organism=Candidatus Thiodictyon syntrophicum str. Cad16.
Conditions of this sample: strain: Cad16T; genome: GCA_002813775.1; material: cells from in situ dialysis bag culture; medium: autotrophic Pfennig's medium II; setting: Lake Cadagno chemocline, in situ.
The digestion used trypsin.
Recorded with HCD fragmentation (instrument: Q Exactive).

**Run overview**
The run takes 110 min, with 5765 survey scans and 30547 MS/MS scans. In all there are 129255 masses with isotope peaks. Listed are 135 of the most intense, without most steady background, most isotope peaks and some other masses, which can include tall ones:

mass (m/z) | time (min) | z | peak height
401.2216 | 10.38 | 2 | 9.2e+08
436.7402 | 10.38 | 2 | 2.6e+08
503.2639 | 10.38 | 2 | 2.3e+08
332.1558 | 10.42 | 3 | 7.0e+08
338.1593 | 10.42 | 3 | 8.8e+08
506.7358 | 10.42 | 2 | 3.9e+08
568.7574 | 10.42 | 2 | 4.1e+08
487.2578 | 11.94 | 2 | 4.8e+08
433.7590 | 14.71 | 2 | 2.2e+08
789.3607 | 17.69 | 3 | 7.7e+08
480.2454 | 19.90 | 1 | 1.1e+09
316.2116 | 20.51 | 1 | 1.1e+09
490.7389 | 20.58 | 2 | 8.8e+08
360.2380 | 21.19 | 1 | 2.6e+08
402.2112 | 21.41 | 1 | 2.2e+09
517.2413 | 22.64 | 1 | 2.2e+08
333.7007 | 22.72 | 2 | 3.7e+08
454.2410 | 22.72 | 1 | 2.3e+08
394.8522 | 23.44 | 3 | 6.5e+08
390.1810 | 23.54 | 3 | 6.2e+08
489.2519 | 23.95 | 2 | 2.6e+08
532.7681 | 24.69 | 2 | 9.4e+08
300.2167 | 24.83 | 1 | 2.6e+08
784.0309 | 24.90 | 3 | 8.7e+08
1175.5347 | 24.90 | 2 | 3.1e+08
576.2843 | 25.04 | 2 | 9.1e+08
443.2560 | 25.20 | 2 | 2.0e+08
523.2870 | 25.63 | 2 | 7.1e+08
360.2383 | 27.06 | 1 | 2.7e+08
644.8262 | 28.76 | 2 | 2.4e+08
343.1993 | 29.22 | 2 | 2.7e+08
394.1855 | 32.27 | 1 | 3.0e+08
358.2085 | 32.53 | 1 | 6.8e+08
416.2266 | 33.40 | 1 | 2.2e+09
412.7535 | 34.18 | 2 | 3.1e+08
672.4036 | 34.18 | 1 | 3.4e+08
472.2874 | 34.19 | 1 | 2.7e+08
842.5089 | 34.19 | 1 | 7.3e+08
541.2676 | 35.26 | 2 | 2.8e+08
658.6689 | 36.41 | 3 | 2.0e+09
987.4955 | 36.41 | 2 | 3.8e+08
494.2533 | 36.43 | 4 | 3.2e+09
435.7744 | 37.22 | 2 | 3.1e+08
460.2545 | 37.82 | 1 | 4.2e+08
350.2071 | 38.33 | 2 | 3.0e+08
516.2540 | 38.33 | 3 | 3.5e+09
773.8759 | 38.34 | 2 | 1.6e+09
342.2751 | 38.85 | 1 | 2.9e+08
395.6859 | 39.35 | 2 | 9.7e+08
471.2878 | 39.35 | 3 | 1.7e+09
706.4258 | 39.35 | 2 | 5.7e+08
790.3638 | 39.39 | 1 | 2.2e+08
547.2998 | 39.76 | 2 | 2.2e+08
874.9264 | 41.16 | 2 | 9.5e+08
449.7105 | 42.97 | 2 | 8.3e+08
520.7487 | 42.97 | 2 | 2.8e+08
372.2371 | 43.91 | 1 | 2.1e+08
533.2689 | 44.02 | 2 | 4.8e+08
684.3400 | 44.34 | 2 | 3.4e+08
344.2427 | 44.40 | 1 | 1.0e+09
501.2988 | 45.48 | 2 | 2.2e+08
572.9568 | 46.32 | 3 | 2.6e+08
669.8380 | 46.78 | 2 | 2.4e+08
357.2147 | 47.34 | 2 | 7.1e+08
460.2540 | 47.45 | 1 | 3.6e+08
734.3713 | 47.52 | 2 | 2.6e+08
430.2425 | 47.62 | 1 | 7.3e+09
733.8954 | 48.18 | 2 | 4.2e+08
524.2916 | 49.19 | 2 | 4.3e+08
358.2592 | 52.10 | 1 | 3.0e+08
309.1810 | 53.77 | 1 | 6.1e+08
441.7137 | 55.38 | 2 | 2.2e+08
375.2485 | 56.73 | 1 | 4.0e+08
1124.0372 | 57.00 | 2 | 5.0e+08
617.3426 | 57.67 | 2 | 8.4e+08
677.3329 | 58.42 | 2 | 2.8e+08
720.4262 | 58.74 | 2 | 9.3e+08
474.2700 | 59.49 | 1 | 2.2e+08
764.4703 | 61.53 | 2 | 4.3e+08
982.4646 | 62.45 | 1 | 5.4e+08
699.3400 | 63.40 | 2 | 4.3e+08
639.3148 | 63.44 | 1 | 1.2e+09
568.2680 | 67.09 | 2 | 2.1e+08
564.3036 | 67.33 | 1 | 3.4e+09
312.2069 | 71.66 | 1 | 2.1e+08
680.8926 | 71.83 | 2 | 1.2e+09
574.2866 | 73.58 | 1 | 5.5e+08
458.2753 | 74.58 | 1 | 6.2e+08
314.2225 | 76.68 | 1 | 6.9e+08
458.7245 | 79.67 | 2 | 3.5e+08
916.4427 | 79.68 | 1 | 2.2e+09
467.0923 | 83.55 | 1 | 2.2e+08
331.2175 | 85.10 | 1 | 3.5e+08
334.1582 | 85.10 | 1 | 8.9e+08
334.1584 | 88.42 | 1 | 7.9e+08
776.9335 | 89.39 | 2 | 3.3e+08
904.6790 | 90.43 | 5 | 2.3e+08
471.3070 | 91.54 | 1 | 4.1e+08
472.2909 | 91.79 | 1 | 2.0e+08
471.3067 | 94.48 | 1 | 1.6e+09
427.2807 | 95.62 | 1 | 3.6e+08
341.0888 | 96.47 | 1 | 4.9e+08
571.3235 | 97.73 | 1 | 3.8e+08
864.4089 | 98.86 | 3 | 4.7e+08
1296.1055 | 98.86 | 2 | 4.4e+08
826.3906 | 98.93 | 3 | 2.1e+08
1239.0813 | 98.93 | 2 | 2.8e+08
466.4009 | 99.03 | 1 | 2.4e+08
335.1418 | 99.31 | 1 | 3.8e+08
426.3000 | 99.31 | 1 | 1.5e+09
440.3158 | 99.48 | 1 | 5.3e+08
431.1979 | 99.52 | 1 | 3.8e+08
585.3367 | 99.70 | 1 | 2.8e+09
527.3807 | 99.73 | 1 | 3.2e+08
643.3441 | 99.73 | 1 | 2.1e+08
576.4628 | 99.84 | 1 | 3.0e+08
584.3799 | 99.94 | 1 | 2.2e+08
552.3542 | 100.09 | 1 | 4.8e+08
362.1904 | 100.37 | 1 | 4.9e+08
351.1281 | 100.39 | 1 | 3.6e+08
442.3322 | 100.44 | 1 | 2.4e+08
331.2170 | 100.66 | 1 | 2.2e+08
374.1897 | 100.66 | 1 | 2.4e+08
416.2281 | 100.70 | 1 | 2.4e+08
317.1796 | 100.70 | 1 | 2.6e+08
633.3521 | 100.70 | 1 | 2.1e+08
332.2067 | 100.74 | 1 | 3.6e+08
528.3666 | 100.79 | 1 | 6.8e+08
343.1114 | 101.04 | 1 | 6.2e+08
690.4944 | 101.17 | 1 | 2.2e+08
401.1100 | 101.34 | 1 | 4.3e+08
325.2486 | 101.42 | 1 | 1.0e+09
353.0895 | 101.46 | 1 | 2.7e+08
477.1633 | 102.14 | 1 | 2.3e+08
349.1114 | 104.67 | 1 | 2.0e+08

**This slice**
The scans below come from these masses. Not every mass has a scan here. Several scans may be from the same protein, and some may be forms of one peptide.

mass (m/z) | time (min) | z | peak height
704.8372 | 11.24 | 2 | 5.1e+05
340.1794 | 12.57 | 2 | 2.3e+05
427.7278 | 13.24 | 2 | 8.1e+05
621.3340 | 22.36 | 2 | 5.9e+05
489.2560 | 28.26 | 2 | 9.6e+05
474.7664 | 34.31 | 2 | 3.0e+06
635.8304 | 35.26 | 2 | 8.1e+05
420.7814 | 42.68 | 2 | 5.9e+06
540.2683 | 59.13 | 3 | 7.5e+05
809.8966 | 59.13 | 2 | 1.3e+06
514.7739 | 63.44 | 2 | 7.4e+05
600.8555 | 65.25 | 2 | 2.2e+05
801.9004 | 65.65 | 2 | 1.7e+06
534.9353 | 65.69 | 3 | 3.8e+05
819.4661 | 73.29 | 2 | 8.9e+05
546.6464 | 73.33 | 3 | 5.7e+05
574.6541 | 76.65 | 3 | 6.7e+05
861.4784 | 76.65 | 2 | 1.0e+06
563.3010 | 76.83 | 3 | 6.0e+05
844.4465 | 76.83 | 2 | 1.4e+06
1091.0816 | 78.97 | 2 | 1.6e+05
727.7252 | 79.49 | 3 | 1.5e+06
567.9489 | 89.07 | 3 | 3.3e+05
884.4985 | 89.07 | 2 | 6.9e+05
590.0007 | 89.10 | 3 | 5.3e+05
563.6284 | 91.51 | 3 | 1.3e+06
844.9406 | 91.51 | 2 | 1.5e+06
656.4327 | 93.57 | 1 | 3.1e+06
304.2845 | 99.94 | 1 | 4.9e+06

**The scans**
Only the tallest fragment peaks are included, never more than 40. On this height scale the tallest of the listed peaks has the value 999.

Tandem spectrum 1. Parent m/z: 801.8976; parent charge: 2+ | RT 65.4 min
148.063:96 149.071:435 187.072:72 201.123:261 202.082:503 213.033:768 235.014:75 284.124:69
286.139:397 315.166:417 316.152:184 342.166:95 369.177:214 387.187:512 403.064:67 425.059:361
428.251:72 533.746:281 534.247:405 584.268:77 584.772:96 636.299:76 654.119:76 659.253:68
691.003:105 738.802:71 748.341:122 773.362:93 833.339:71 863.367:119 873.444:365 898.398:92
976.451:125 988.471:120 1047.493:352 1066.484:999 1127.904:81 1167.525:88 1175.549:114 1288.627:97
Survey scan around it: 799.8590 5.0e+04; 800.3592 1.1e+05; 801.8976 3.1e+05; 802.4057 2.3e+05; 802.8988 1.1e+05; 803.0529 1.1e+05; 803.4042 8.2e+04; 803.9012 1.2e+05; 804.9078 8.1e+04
Best hit: SNIIQALDAEQMNR
ID confidence: 99%
Protein: Large ribosomal subunit protein bL19 (rplS, A0A2K8UF92, Candidatus Thiodictyon)
Fragment ions: 202.08: b2, 315.17: b3, 428.25: b4, 748.34: y6, 863.37: y7, 976.45: y8, 1047.49: y9, 1175.55: y10, 1288.63: y11

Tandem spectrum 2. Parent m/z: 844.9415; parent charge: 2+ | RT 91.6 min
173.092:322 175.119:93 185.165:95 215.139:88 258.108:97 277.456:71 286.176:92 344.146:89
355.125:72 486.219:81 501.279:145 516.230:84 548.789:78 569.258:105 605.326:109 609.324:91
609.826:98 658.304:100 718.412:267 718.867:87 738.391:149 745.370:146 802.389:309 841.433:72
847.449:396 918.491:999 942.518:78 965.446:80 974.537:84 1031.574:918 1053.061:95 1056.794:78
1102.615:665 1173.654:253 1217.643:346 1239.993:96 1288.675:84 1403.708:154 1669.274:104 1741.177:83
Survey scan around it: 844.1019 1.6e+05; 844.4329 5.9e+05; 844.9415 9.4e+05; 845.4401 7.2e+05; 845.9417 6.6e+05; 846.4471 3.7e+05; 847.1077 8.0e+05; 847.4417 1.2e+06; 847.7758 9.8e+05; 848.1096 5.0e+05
Best hit: TALDDAAIAELTELSR
ID confidence: 99%
Protein: Transposase (THSYN_29960, A0A2K8UI18, Candidatus Thiodictyon)
Fragment ions: 173.09: b2, 175.12: y1, 215.14: internal-LT, 258.11: internal-DAA, 286.18: b3, 344.15: internal-LDD, 516.23: b5, 569.26: b6-H2O, 605.33: y5, 658.30: b7, 718.41: y6, 847.45: y7, 918.49: y8, 1031.57: y9, 1102.62: y10, 1173.65: y11, 1288.68: y12, 1403.71: y13

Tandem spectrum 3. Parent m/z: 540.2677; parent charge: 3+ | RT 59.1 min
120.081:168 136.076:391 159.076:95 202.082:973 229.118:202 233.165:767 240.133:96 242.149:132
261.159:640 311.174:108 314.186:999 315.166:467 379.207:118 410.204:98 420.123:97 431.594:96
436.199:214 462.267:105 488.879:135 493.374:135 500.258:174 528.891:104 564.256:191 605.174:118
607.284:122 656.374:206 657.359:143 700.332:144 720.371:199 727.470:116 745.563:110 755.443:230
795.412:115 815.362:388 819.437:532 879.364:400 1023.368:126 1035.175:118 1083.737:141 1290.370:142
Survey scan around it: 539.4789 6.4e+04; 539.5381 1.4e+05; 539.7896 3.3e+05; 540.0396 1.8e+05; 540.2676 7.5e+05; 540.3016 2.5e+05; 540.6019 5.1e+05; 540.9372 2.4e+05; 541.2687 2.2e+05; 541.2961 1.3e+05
Against scan 1, this peptide measures about 16.00 Da heavier. The peaks in common include scan 1's b2 and b3. Shifted by that mass: that scan's y7 to 879.36.
Best hit: SNIIQALDAEQM[+15.9949]NR
ID confidence: 90%
Protein: Large ribosomal subunit protein bL19 (rplS, A0A2K8UF92, Candidatus Thiodictyon)
Fragment ions: 202.08: b2, 315.17: b3, 436.20: y3, 500.26: y4-CH4SO, 564.26: y4, 700.33: y6-CH4SO, 815.36: y7-CH4SO, 879.36: y7

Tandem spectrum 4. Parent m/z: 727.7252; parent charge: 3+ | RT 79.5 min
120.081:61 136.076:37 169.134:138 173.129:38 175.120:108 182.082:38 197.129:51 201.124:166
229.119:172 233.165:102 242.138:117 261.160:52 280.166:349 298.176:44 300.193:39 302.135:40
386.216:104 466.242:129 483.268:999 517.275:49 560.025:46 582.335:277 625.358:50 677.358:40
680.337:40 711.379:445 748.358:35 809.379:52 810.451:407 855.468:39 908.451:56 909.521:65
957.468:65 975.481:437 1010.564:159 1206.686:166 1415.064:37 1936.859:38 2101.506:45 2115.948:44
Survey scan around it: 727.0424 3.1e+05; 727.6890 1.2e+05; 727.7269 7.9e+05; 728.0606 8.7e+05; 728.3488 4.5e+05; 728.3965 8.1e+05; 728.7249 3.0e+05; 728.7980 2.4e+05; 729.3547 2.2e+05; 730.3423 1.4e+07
Best hit: IFTEAGENIPVTVVEVPPNR
ID confidence: 99%
Protein: Large ribosomal subunit protein uL3 (rplC, A0A2K8UEY7, Candidatus Thiodictyon)
Fragment ions: 120.08: F immonium, 169.13: internal-PV-CO, 173.13: internal-VT-CO, 175.12: y1, 197.13: internal-PV, 201.12: internal-VT, 229.12: internal-VE, 233.17: a2, 242.14: y4²⁺, 261.16: b2, 280.17: internal-PVT-H2O, 298.18: internal-PVT, 300.19: internal-VTV, 302.14: internal-TEA, 386.22: y3, 466.24: y4-NH3, 483.27: y4, 582.34: y5, 625.36: internal-PVTVVE, 711.38: y6, 748.36: b7, 810.45: y7, 909.52: y8, 957.47: b9-H2O, 975.48: b9, 1010.56: y9, 1206.69: y11

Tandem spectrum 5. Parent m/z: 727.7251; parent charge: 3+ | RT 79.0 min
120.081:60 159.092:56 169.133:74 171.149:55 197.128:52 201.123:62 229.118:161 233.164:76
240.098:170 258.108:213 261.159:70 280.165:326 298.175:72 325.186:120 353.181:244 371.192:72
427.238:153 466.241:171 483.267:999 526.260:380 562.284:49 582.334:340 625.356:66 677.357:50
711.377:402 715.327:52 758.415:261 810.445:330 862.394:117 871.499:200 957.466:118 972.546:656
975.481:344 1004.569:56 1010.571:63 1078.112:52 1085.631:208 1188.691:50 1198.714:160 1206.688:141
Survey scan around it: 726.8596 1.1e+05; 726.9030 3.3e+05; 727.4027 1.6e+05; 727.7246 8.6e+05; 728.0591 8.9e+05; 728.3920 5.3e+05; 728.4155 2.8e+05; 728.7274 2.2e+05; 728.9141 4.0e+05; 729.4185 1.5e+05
Same precursor as scan 4. Recurring here: scan 4's b2, b9, y4, y5, y6, y7, y9 and y11.
Best hit: IFTEAGENIPVTVVEVPPNR
ID confidence: 90%
Protein: Large ribosomal subunit protein uL3 (rplC, A0A2K8UEY7, Candidatus Thiodictyon)
Fragment ions: 120.08: F immonium, 169.13: internal-PV-CO, 197.13: internal-PV, 201.12: internal-VT, 229.12: internal-VE, 233.16: a2, 240.10: internal-EAG-H2O, 258.11: internal-EAG, 261.16: b2, 280.17: internal-PVT-H2O, 298.18: internal-PVT, 325.19: internal-NIP, 466.24: y4-NH3, 483.27: y4, 562.28: b5, 582.33: y5, 625.36: internal-PVTVVE, 711.38: y6, 810.45: y7, 862.39: b8, 957.47: b9-H2O, 975.48: b9, 1010.57: y9, 1206.69: y11

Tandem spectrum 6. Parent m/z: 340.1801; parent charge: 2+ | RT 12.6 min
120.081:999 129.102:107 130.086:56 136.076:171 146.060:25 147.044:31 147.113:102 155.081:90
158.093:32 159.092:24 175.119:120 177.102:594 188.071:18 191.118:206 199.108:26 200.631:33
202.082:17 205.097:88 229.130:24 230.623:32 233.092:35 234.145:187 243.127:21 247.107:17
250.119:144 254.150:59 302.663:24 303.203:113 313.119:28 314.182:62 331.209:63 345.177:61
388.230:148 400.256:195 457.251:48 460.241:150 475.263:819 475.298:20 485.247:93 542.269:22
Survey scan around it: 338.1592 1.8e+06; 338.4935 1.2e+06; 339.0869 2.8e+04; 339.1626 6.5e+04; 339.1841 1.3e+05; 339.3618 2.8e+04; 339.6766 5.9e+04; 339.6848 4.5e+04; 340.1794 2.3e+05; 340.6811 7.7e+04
Best hit: GFSGGVR
ID confidence: 95%
Protein: Large ribosomal subunit protein uL3 (rplC, A0A2K8UEY7, Candidatus Thiodictyon)
Fragment ions: 120.08: F immonium, 158.09: y1-NH3, 175.12: y1, 177.10: a2, 202.08: internal-SGG, 205.10: b2, 229.13: y5-H2O²⁺, 302.66: y6-H2O²⁺, 314.18: y3-NH3, 331.21: y3, 388.23: y4, 457.25: y5-H2O, 475.26: y5

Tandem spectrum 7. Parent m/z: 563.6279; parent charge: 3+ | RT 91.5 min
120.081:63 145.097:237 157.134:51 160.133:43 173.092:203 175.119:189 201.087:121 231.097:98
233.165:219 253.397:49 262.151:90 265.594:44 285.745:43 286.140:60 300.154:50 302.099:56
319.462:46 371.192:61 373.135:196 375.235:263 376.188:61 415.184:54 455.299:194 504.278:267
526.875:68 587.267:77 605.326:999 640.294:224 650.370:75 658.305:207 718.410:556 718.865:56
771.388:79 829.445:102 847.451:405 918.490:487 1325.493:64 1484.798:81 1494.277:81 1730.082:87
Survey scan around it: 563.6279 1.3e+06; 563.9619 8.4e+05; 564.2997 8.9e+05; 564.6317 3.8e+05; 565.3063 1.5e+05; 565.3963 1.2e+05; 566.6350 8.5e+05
Same neutral mass as scan 2, at another charge and at about the same time. Recurring here: that scan's b2, b7, y1, y5, y6, y7 and y8.
Best hit: TALDDAAIAELTELSR
ID confidence: 99%
Protein: Transposase (THSYN_29960, A0A2K8UI18, Candidatus Thiodictyon)
Fragment ions: 145.10: a2, 173.09: b2, 175.12: y1, 201.09: internal-AE, 231.10: internal-TE, 262.15: y2, 300.15: internal-ALD, 302.10: internal-DDA, 371.19: internal-DAAI, 373.14: internal-DDAA, 375.24: y3, 415.18: internal-ALDD, 504.28: y4, 587.27: b6, 605.33: y5, 640.29: b7-H2O, 658.31: b7, 718.41: y6, 771.39: b8, 829.45: y7-H2O, 847.45: y7, 918.49: y8

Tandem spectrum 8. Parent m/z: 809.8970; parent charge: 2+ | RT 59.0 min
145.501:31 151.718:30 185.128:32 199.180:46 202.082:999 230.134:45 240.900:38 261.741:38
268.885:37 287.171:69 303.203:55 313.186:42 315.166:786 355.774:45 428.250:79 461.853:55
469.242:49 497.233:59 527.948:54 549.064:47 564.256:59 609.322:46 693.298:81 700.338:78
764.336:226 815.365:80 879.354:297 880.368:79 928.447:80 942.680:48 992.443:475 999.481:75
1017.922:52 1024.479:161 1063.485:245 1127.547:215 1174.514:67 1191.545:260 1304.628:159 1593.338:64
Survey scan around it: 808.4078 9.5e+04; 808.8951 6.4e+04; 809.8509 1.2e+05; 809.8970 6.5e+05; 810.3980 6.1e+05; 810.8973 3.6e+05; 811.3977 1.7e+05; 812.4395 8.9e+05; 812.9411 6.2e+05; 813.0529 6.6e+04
Same neutral mass as scan 3, in a different charge state and at about the same time. Shared peaks include scan 3's b2, b3 and y4.
Best hit: SNIIQALDAEQM[+15.9949]NR
ID confidence: 99%
Protein: Large ribosomal subunit protein bL19 (rplS, A0A2K8UF92, Candidatus Thiodictyon)
Fragment ions: 185.13: internal-AL, 202.08: b2, 287.17: a3, 313.19: internal-IQA, 315.17: b3, 428.25: b4, 564.26: y4, 693.30: y5, 700.34: y6-CH4SO, 764.34: y6, 815.37: y7-CH4SO, 928.45: y8-CH4SO, 992.44: y8, 999.48: y9-CH4SO, 1063.49: y9, 1127.55: y10-CH4SO, 1174.51: y10-NH3, 1191.55: y10, 1304.63: y11

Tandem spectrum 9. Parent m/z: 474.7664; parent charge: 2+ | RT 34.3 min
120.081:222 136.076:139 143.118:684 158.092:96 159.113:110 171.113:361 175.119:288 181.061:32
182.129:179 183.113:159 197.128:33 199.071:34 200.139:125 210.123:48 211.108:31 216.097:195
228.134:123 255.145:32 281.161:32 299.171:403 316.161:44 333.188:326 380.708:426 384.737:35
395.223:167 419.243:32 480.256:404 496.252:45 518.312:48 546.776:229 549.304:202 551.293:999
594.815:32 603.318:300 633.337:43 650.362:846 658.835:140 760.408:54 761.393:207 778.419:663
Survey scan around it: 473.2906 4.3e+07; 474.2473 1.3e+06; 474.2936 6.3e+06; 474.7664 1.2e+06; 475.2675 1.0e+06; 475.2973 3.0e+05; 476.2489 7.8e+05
Best hit: AVQVAFGTR
ID confidence: 99%
Protein: Large ribosomal subunit protein uL3 (rplC, A0A2K8UEY7, Candidatus Thiodictyon)
Fragment ions: 120.08: F immonium, 143.12: a2, 158.09: y1-NH3, 171.11: b2, 175.12: y1, 200.14: internal-VQ-CO, 228.13: internal-VQ, 281.16: b3-H2O, 299.17: b3, 316.16: y3-NH3, 333.19: y3, 380.71: y7-H2O²⁺, 480.26: y4, 551.29: y5, 633.34: y6-NH3, 650.36: y6, 760.41: y7-H2O, 761.39: y7-NH3, 778.42: y7

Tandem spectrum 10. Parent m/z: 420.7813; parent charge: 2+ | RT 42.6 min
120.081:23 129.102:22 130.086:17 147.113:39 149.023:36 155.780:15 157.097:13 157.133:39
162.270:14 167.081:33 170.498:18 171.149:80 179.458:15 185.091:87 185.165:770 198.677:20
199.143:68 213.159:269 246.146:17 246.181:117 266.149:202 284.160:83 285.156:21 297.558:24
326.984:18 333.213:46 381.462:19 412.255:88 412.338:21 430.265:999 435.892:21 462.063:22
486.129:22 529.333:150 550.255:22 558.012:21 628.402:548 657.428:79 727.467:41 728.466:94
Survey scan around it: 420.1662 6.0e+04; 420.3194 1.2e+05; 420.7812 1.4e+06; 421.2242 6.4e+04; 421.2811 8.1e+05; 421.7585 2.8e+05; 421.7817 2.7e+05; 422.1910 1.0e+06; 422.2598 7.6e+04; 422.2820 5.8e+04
Best hit: LVVVPSVK
ID confidence: 99%
Protein: Large ribosomal subunit protein uL3 (rplC, A0A2K8UEY7, Candidatus Thiodictyon)
Fragment ions: 129.10: y1-H2O, 130.09: y1-NH3, 147.11: y1, 157.10: internal-PS-CO, 167.08: internal-PS-H2O, 171.15: internal-VV-CO, 185.09: internal-PS, 185.17: a2, 199.14: internal-VV, 213.16: b2, 246.18: y2, 266.15: internal-VPS-H2O, 284.16: internal-VPS, 333.21: y3, 412.26: y4-H2O, 430.27: y4, 529.33: y5, 628.40: y6, 727.47: y7

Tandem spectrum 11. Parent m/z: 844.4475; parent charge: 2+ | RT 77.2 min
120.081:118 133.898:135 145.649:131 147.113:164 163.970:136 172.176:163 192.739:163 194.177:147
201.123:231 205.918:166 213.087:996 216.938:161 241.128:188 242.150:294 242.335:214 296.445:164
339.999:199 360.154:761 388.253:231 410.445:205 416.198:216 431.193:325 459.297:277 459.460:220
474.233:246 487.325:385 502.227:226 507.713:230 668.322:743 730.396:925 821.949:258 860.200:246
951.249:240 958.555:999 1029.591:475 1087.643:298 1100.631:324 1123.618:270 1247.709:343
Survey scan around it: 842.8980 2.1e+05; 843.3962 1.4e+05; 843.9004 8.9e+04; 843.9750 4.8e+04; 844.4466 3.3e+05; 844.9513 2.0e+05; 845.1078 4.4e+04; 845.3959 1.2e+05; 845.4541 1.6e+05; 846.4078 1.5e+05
Best hit: EVPDFAAGDTVVVQIK
ID confidence: 99%
Protein: Large ribosomal subunit protein bL19 (rplS, A0A2K8UF92, Candidatus Thiodictyon)
Fragment ions: 120.08: F immonium, 147.11: y1, 201.12: a2, 360.15: internal-PDF, 388.25: y3, 431.19: internal-PDFA, 487.33: y4, 502.23: internal-PDFAA, 730.40: y14²⁺, 958.56: y9, 1029.59: y10, 1100.63: y11, 1247.71: y12

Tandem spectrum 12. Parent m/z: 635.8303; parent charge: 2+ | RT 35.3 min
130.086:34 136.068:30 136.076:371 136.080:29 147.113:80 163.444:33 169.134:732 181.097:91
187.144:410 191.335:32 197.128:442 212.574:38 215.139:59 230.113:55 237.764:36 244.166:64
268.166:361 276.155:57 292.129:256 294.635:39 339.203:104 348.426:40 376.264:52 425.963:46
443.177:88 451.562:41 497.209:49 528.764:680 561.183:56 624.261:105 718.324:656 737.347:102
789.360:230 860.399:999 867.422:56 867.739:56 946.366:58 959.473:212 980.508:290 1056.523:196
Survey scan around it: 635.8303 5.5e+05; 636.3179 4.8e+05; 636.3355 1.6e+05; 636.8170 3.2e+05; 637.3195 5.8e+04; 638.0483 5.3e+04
Best hit: TIPVAAPTDEEK
ID confidence: 99%
Protein: Polyphosphate:AMP phosphotransferase (THSYN_26310, A0A2K8UEY4, Candidatus Thiodictyon)
Fragment ions: 130.09: y1-NH3, 147.11: y1, 187.14: a2, 197.13: b2-H2O, 215.14: b2, 268.17: internal-PVA, 276.16: y2, 339.20: internal-PVAA, 443.18: internal-PTDE, 528.76: y10²⁺, 718.32: y6, 789.36: y7, 860.40: y8, 959.47: y9, 1056.52: y10

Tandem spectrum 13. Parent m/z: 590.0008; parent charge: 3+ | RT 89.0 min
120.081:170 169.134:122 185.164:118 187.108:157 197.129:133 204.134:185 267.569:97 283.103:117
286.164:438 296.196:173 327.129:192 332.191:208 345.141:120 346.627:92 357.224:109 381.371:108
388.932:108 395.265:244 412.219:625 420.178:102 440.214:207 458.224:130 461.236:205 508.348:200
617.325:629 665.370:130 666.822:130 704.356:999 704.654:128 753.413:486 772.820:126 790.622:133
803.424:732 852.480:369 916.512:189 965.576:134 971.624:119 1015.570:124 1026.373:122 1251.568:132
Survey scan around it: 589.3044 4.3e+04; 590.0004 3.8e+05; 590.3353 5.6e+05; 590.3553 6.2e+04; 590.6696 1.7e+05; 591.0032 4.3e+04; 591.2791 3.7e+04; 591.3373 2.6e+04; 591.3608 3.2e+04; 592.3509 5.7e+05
Best hit: ETNIPVVVLVSGVEGAGK
ID confidence: 99%
Protein: Polyphosphate:AMP phosphotransferase (THSYN_26310, A0A2K8UEY4, Candidatus Thiodictyon)
Fragment ions: 169.13: internal-PV-CO, 187.11: y2-NH3, 197.13: internal-PV, 204.13: y2, 296.20: internal-PVV, 327.13: b3-H2O, 332.19: y4, 345.14: b3, 395.27: internal-PVVV, 440.21: b4-H2O, 458.22: b4, 461.24: y5, 508.35: internal-PVVVL, 617.33: y7, 704.36: y8, 753.41: b7, 803.42: y9, 852.48: b8, 916.51: y10, 965.58: b9, 1015.57: y11

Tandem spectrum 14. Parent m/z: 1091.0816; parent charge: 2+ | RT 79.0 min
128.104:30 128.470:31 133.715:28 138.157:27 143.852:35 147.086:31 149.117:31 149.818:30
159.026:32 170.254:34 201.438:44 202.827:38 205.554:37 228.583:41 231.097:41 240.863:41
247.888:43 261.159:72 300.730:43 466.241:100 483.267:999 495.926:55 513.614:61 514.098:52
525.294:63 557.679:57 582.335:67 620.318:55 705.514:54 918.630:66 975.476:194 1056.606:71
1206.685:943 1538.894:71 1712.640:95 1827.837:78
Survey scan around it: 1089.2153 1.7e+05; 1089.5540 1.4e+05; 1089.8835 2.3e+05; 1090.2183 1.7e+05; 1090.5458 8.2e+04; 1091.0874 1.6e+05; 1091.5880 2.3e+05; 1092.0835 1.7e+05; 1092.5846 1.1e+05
Same neutral mass as scan 5, at another charge and at about the same time. Shared peaks include that scan's b2, b9, y4, y5 and y11.
Best hit: IFTEAGENIPVTVVEVPPNR
ID confidence: 60%
Protein: Large ribosomal subunit protein uL3 (rplC, A0A2K8UEY7, Candidatus Thiodictyon), if the peptide is right
Fragment ions: 231.10: internal-TE, 261.16: b2, 466.24: y4-NH3, 483.27: y4, 582.34: y5, 975.48: b9, 1206.69: y11

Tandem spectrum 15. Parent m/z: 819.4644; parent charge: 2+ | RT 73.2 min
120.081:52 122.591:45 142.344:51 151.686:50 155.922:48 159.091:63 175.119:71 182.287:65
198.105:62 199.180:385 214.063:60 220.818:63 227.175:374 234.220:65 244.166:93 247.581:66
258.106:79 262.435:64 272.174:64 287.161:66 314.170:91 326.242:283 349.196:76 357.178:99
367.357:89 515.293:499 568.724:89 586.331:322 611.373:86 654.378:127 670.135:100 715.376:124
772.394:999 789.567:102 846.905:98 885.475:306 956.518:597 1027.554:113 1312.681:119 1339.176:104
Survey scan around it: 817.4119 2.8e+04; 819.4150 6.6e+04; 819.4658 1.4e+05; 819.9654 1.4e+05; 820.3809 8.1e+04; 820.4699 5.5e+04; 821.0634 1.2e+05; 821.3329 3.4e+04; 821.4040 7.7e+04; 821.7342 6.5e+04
Best hit: LIVVDAAALGEAPGSVR
ID confidence: 99%
Protein: Peptidase M52 (THSYN_28120, A0A2K8UFR4, Candidatus Thiodictyon)
Fragment ions: 175.12: y1, 199.18: a2, 227.18: b2, 258.11: internal-DAA, 314.17: internal-VVD, 326.24: b3, 357.18: internal-VDAA, 515.29: y5, 586.33: y6, 611.37: b6, 715.38: y7, 772.39: y8, 885.48: y9, 956.52: y10, 1027.55: y11, 1312.68: y14

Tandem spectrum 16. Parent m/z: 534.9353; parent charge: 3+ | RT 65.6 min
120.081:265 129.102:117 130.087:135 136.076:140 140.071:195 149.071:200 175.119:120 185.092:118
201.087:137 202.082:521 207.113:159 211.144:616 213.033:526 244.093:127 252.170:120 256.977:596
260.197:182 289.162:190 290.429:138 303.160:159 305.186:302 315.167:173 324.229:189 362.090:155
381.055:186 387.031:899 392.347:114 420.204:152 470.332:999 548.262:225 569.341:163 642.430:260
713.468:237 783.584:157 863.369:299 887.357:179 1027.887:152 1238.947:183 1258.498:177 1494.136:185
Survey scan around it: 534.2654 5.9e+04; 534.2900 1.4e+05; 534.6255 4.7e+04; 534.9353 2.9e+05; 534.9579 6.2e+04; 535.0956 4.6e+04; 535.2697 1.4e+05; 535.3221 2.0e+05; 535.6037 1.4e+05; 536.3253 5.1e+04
Same neutral mass as scan 1, in a different charge state and at about the same time. Shared peaks include scan 1's b2, b3 and y7.
Best hit: SNIIQALDAEQMNR
ID confidence: 99%
Protein: Large ribosomal subunit protein bL19 (rplS, A0A2K8UF92, Candidatus Thiodictyon)
Fragment ions: 175.12: y1, 202.08: b2, 289.16: y2, 315.17: b3, 420.20: y3, 548.26: y4, 863.37: y7

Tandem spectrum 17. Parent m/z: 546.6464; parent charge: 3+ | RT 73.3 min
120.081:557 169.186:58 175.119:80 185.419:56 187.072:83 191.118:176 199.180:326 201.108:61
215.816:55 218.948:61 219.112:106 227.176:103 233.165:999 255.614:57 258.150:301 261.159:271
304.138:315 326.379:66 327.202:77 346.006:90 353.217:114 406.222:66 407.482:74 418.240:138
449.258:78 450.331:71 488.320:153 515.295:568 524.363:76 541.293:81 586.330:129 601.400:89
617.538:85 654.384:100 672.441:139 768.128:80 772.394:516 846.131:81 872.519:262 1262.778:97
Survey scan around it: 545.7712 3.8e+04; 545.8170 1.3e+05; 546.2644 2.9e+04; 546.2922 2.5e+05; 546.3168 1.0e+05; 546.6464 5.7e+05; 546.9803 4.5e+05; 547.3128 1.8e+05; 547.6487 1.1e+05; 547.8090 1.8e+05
The same neutral mass as scan 15, in a different charge state and at about the same time. Shared peaks include that scan's b2, y1, y5, y6 and y8.
Best hit: LIVVDAAALGEAPGSVR
ID confidence: 90%
Protein: Peptidase M52 (THSYN_28120, A0A2K8UFR4, Candidatus Thiodictyon)
Fragment ions: 175.12: y1, 199.18: a2, 201.11: y4-NH3²⁺, 227.18: b2, 258.15: y5²⁺, 327.20: internal-AAAL, 418.24: y4, 515.30: y5, 586.33: y6, 772.39: y8

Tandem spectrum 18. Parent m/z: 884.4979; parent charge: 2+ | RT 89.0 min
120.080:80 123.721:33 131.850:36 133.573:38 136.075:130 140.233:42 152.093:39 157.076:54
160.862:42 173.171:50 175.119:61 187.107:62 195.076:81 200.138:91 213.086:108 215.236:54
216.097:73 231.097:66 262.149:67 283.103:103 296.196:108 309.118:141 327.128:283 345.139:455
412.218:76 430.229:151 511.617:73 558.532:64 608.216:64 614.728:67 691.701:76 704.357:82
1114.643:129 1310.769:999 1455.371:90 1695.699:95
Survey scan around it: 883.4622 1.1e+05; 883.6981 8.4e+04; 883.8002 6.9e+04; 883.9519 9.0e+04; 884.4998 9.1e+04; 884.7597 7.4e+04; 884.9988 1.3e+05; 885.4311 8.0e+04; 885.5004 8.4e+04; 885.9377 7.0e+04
Best hit: ETNIPVVVLVSGVEGAGK
ID confidence: 90%
Protein: Polyphosphate:AMP phosphotransferase (THSYN_26310, A0A2K8UEY4, Candidatus Thiodictyon)
Fragment ions: 187.11: y2-NH3, 213.09: b2-H2O, 216.10: internal-TN, 231.10: b2, 296.20: internal-PVV, 327.13: b3-H2O, 345.14: b3, 704.36: y8, 1114.64: y12, 1310.77: y14

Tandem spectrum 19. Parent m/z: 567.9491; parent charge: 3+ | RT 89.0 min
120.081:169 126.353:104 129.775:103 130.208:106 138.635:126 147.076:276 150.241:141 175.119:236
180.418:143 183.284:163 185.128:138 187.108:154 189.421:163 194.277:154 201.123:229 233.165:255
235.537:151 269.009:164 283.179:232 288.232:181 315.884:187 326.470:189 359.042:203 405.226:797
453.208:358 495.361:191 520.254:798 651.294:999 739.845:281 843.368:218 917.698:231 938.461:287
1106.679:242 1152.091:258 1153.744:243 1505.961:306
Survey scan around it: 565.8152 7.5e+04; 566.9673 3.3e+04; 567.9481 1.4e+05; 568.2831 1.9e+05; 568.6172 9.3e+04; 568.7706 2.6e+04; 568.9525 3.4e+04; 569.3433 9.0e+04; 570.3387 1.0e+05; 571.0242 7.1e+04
Best hit: SVHEVSLADLMDMVR
ID confidence: 99%
Protein: Peptidase M52 (THSYN_28120, A0A2K8UFR4, Candidatus Thiodictyon)
Fragment ions: 175.12: y1, 187.11: b2, 405.23: y3, 453.21: b4, 520.25: y4, 651.29: y5, 938.46: b9

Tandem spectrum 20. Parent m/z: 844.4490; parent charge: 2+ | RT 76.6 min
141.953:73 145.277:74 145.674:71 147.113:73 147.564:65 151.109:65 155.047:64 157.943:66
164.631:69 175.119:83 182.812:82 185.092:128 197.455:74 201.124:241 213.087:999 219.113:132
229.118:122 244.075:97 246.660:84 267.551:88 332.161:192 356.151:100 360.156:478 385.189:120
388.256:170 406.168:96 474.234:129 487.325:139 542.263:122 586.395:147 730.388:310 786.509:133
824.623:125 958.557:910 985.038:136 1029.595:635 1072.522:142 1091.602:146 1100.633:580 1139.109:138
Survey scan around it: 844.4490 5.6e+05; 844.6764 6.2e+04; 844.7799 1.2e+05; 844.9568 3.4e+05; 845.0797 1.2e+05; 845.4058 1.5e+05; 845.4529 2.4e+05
Same precursor as scan 11. The peaks in common include scan 11's y1, y3, y4, y9, y10, y11 and y14²⁺.
Best hit: EVPDFAAGDTVVVQIK
ID confidence: 99%
Protein: Large ribosomal subunit protein bL19 (rplS, A0A2K8UF92, Candidatus Thiodictyon)
Fragment ions: 147.11: y1, 185.09: internal-PD-CO, 201.12: a2, 213.09: internal-PD, 219.11: internal-FA, 229.12: b2, 360.16: internal-PDF, 388.26: y3, 487.33: y4, 586.40: y5, 730.39: y14²⁺, 786.51: y7, 958.56: y9, 1029.60: y10, 1100.63: y11

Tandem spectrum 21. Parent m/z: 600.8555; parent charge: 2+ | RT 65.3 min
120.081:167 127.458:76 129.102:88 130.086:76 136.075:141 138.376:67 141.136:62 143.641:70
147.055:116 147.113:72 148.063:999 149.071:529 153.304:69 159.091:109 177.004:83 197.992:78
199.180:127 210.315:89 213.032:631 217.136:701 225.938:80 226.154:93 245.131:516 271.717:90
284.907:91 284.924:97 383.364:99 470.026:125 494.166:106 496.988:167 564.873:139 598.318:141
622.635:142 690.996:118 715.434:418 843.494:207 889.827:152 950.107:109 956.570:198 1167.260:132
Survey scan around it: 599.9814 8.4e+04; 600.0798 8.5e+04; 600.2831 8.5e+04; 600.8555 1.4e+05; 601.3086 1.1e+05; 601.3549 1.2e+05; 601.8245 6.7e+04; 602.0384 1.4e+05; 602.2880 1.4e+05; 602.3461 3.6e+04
Best hit: MLIQDGALIVK
ID confidence: 85%
Protein: Polyphosphate:AMP phosphotransferase (THSYN_26310, A0A2K8UEY4, Candidatus Thiodictyon)
Fragment ions: 129.10: y1-H2O, 130.09: y1-NH3, 147.11: y1, 217.14: a2, 245.13: b2, 715.43: y7, 843.49: y8, 956.57: y9

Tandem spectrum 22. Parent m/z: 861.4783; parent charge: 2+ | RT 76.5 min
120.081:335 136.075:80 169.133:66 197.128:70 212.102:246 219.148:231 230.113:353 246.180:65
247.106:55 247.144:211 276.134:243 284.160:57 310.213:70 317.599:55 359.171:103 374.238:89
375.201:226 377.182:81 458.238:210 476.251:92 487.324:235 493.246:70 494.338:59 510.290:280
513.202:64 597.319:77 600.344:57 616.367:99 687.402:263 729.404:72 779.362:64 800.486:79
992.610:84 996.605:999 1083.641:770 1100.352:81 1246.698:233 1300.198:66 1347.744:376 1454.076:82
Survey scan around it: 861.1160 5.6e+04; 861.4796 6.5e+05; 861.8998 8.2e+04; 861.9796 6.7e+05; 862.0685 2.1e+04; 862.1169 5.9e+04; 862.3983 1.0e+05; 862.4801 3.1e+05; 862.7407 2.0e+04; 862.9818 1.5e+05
Best hit: VFQTYSPVIAEIQVK
ID confidence: 99%
Protein: Large ribosomal subunit protein bL19 (rplS, A0A2K8UF92, Candidatus Thiodictyon)
Fragment ions: 120.08: F immonium, 136.08: Y immonium, 169.13: internal-PV-CO, 197.13: internal-PV, 212.10: internal-QT-H2O, 219.15: a2, 230.11: internal-QT, 246.18: y2, 247.14: b2, 276.13: internal-FQ, 284.16: internal-SPV, 310.21: internal-PVI, 359.17: internal-FQT-H2O, 374.24: y3, 375.20: b3, 377.18: internal-FQT, 458.24: b4-H2O, 476.25: b4, 487.32: y4, 510.29: internal-PVIAE, 616.37: y5, 687.40: y6, 729.40: y13-H2O²⁺, 800.49: y7, 996.61: y9, 1083.64: y10, 1246.70: y11, 1347.74: y12

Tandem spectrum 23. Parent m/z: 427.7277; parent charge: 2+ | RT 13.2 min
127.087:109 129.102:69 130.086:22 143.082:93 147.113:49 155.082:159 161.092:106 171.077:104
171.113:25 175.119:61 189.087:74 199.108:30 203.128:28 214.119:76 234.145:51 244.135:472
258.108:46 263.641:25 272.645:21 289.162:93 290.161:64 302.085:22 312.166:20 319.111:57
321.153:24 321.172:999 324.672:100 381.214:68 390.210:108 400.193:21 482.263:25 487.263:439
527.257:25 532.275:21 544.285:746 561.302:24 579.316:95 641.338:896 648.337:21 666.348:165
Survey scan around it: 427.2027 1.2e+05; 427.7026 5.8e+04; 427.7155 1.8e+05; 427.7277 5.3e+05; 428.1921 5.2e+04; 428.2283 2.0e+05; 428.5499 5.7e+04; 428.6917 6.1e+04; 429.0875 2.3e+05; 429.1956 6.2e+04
Best hit: GGVPGPTGGR
ID confidence: 99%
Protein: Large ribosomal subunit protein uL3 (rplC, A0A2K8UEY7, Candidatus Thiodictyon)
Fragment ions: 127.09: internal-PG-CO, 155.08: internal-PG, 171.11: internal-PT-CO, 175.12: y1, 199.11: internal-PT, 214.12: b3, 244.14: y5²⁺, 263.64: y6-H2O²⁺, 272.65: y6²⁺, 289.16: y3, 312.17: y7-H2O²⁺, 321.17: y7²⁺, 390.21: y4, 487.26: y5, 527.26: y6-NH3, 544.29: y6, 641.34: y7

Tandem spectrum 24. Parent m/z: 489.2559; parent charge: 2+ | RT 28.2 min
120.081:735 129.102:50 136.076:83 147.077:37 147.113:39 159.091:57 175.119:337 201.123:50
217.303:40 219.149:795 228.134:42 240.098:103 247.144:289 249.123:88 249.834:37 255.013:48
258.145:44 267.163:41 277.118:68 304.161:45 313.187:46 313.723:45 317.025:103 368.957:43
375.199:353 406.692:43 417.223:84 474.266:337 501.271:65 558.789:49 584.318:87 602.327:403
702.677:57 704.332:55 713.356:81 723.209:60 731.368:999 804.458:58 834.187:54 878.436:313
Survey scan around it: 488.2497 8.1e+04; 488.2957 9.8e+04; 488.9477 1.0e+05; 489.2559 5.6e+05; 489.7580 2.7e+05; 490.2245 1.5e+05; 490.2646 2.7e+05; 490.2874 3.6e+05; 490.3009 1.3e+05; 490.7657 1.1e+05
Best hit: VFEQVAER
ID confidence: 99%
Protein: Polyphosphate:AMP phosphotransferase (THSYN_26310, A0A2K8UEY4, Candidatus Thiodictyon)
Fragment ions: 120.08: F immonium, 175.12: y1, 219.15: a2, 228.13: internal-QV, 247.14: b2, 249.12: internal-FE-CO, 277.12: internal-FE, 304.16: y2, 375.20: y3, 474.27: y4, 584.32: y5-H2O, 602.33: y5, 713.36: y6-H2O, 731.37: y6, 878.44: y7

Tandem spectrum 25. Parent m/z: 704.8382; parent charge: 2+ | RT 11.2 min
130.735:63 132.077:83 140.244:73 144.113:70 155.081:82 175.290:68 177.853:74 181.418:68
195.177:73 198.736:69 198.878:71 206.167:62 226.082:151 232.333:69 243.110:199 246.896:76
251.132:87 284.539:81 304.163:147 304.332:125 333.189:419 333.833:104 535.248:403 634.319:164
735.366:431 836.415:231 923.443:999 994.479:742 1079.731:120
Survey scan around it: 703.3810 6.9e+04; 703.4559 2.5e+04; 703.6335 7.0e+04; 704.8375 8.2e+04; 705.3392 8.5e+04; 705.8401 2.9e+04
Best hit: ATNQASTTVSDGRT
ID confidence: 99%
Protein: Peptidase M52 (THSYN_28120, A0A2K8UFR4, Candidatus Thiodictyon)
Fragment ions: 155.08: b2-H2O, 243.11: internal-NQ, 333.19: y3, 535.25: y5, 634.32: y6, 735.37: y7, 836.42: y8, 923.44: y9, 994.48: y10

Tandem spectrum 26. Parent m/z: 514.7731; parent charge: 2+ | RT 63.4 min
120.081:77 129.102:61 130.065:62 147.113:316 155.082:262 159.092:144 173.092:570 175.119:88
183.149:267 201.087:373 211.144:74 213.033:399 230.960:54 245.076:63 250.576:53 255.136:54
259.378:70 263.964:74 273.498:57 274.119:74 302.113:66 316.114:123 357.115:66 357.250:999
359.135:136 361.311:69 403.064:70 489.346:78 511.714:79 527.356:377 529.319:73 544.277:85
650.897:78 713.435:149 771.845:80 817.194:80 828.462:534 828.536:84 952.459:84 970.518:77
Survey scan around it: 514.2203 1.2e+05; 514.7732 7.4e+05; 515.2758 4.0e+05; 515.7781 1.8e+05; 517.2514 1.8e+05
Best hit: AEDWGLPIK
ID confidence: 99%
Protein: Nucleotide-binding protein THSYN_14460 (THSYN_14460, A0A2K8U8Z4, Candidatus Thiodictyon)
Fragment ions: 129.10: y1-H2O, 147.11: y1, 159.09: W immonium, 173.09: a2, 183.15: internal-LP-CO, 201.09: b2, 211.14: internal-LP, 245.08: internal-ED, 274.12: internal-DW-CO, 302.11: internal-DW, 316.11: b3, 357.25: y3, 359.14: internal-DWG, 527.36: y5, 713.44: y6, 828.46: y7

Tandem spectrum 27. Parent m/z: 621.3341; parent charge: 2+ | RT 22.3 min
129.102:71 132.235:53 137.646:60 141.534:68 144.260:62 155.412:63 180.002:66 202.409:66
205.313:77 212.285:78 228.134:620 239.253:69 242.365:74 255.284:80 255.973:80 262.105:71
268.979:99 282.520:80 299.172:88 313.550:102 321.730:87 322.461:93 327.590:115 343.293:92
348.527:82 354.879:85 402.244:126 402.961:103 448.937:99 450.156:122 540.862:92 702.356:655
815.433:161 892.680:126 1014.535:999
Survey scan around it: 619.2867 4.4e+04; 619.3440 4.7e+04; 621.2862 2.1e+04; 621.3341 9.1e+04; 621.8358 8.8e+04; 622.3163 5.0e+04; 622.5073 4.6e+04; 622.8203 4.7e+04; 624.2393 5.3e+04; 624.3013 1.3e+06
Best hit: VQAQIQGDQVR
ID confidence: 99%
Protein: Nucleotide-binding protein THSYN_14460 (THSYN_14460, A0A2K8U8Z4, Candidatus Thiodictyon)
Fragment ions: 228.13: b2, 299.17: b3, 402.24: y3, 702.36: y6, 815.43: y7, 1014.54: y9

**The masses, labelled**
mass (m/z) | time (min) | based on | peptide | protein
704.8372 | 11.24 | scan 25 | ATNQASTTVSDGRT | Peptidase M52 (A0A2K8UFR4)
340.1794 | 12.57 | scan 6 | GFSGGVR | rplC
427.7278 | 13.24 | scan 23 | GGVPGPTGGR | rplC
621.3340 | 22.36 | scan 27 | VQAQIQGDQVR | Nucleotide-binding protein THSYN_14460 (A0A2K8U8Z4)
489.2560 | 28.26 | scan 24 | VFEQVAER | Polyphosphate:AMP phosphotransferase (A0A2K8UEY4)
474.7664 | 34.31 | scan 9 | AVQVAFGTR | rplC
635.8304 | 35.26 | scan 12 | TIPVAAPTDEEK | Polyphosphate:AMP phosphotransferase (A0A2K8UEY4)
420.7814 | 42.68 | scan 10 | LVVVPSVK | rplC
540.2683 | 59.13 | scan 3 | SNIIQALDAEQM[+15.9949]NR | rplS
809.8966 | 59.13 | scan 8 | SNIIQALDAEQM[+15.9949]NR | rplS
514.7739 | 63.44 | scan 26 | AEDWGLPIK | Nucleotide-binding protein THSYN_14460 (A0A2K8U8Z4)
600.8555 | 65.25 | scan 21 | MLIQDGALIVK | Polyphosphate:AMP phosphotransferase (A0A2K8UEY4)
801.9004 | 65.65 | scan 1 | SNIIQALDAEQMNR | rplS
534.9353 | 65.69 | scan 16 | SNIIQALDAEQMNR | rplS
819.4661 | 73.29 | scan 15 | LIVVDAAALGEAPGSVR | Peptidase M52 (A0A2K8UFR4)
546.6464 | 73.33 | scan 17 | LIVVDAAALGEAPGSVR | Peptidase M52 (A0A2K8UFR4)
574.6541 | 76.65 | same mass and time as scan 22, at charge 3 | VFQTYSPVIAEIQVK | rplS
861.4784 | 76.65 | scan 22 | VFQTYSPVIAEIQVK | rplS
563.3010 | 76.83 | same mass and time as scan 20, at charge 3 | EVPDFAAGDTVVVQIK | rplS
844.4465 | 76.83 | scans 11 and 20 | EVPDFAAGDTVVVQIK | rplS
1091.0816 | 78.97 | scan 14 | IFTEAGENIPVTVVEVPPNR (uncertain) | rplC, if the peptide is right
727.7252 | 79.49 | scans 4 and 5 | IFTEAGENIPVTVVEVPPNR | rplC
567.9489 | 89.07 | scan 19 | SVHEVSLADLMDMVR | Peptidase M52 (A0A2K8UFR4)
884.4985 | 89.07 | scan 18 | ETNIPVVVLVSGVEGAGK | Polyphosphate:AMP phosphotransferase (A0A2K8UEY4)
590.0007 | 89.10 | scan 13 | ETNIPVVVLVSGVEGAGK | Polyphosphate:AMP phosphotransferase (A0A2K8UEY4)
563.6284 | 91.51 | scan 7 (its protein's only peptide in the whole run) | TALDDAAIAELTELSR | Transposase (A0A2K8UI18) (rests on one peptide)
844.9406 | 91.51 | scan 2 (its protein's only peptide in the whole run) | TALDDAAIAELTELSR | Transposase (A0A2K8UI18) (rests on one peptide)
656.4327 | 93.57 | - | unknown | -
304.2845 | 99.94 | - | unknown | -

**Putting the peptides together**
- Scans 1, 3, 8, 11, 16, 20 and 22: 3 peptides of Large ribosomal subunit protein bL19 (rplS, A0A2K8UF92, Candidatus Thiodictyon). These scans cover residues 2-31 and 73-87 of its 114 residues.
- Scans 4, 5, 6, 9, 10 and 23: 5 peptides of Large ribosomal subunit protein uL3 (rplC, A0A2K8UEY7, Candidatus Thiodictyon). These scans cover residues 15-34, 48-56, 120-126 and 194-211 of its 217 residues. Scan 14 may belong here too.
- Scans 12, 13, 18, 21 and 24: 4 peptides of Polyphosphate:AMP phosphotransferase (THSYN_26310, A0A2K8UEY4, Candidatus Thiodictyon). These scans cover residues 36-53, 138-148, 188-195 and 331-342 of its 536 residues.
- Scans 15, 17, 19 and 25: 3 peptides of Peptidase M52 (THSYN_28120, A0A2K8UFR4, Candidatus Thiodictyon). These scans cover residues 60-76, 93-107 and 170-183 of its 183 residues.
- Scans 26 and 27: 2 peptides of Nucleotide-binding protein THSYN_14460 (THSYN_14460, A0A2K8U8Z4, Candidatus Thiodictyon). These scans cover residues 118-128 and 146-154 of its 160 residues.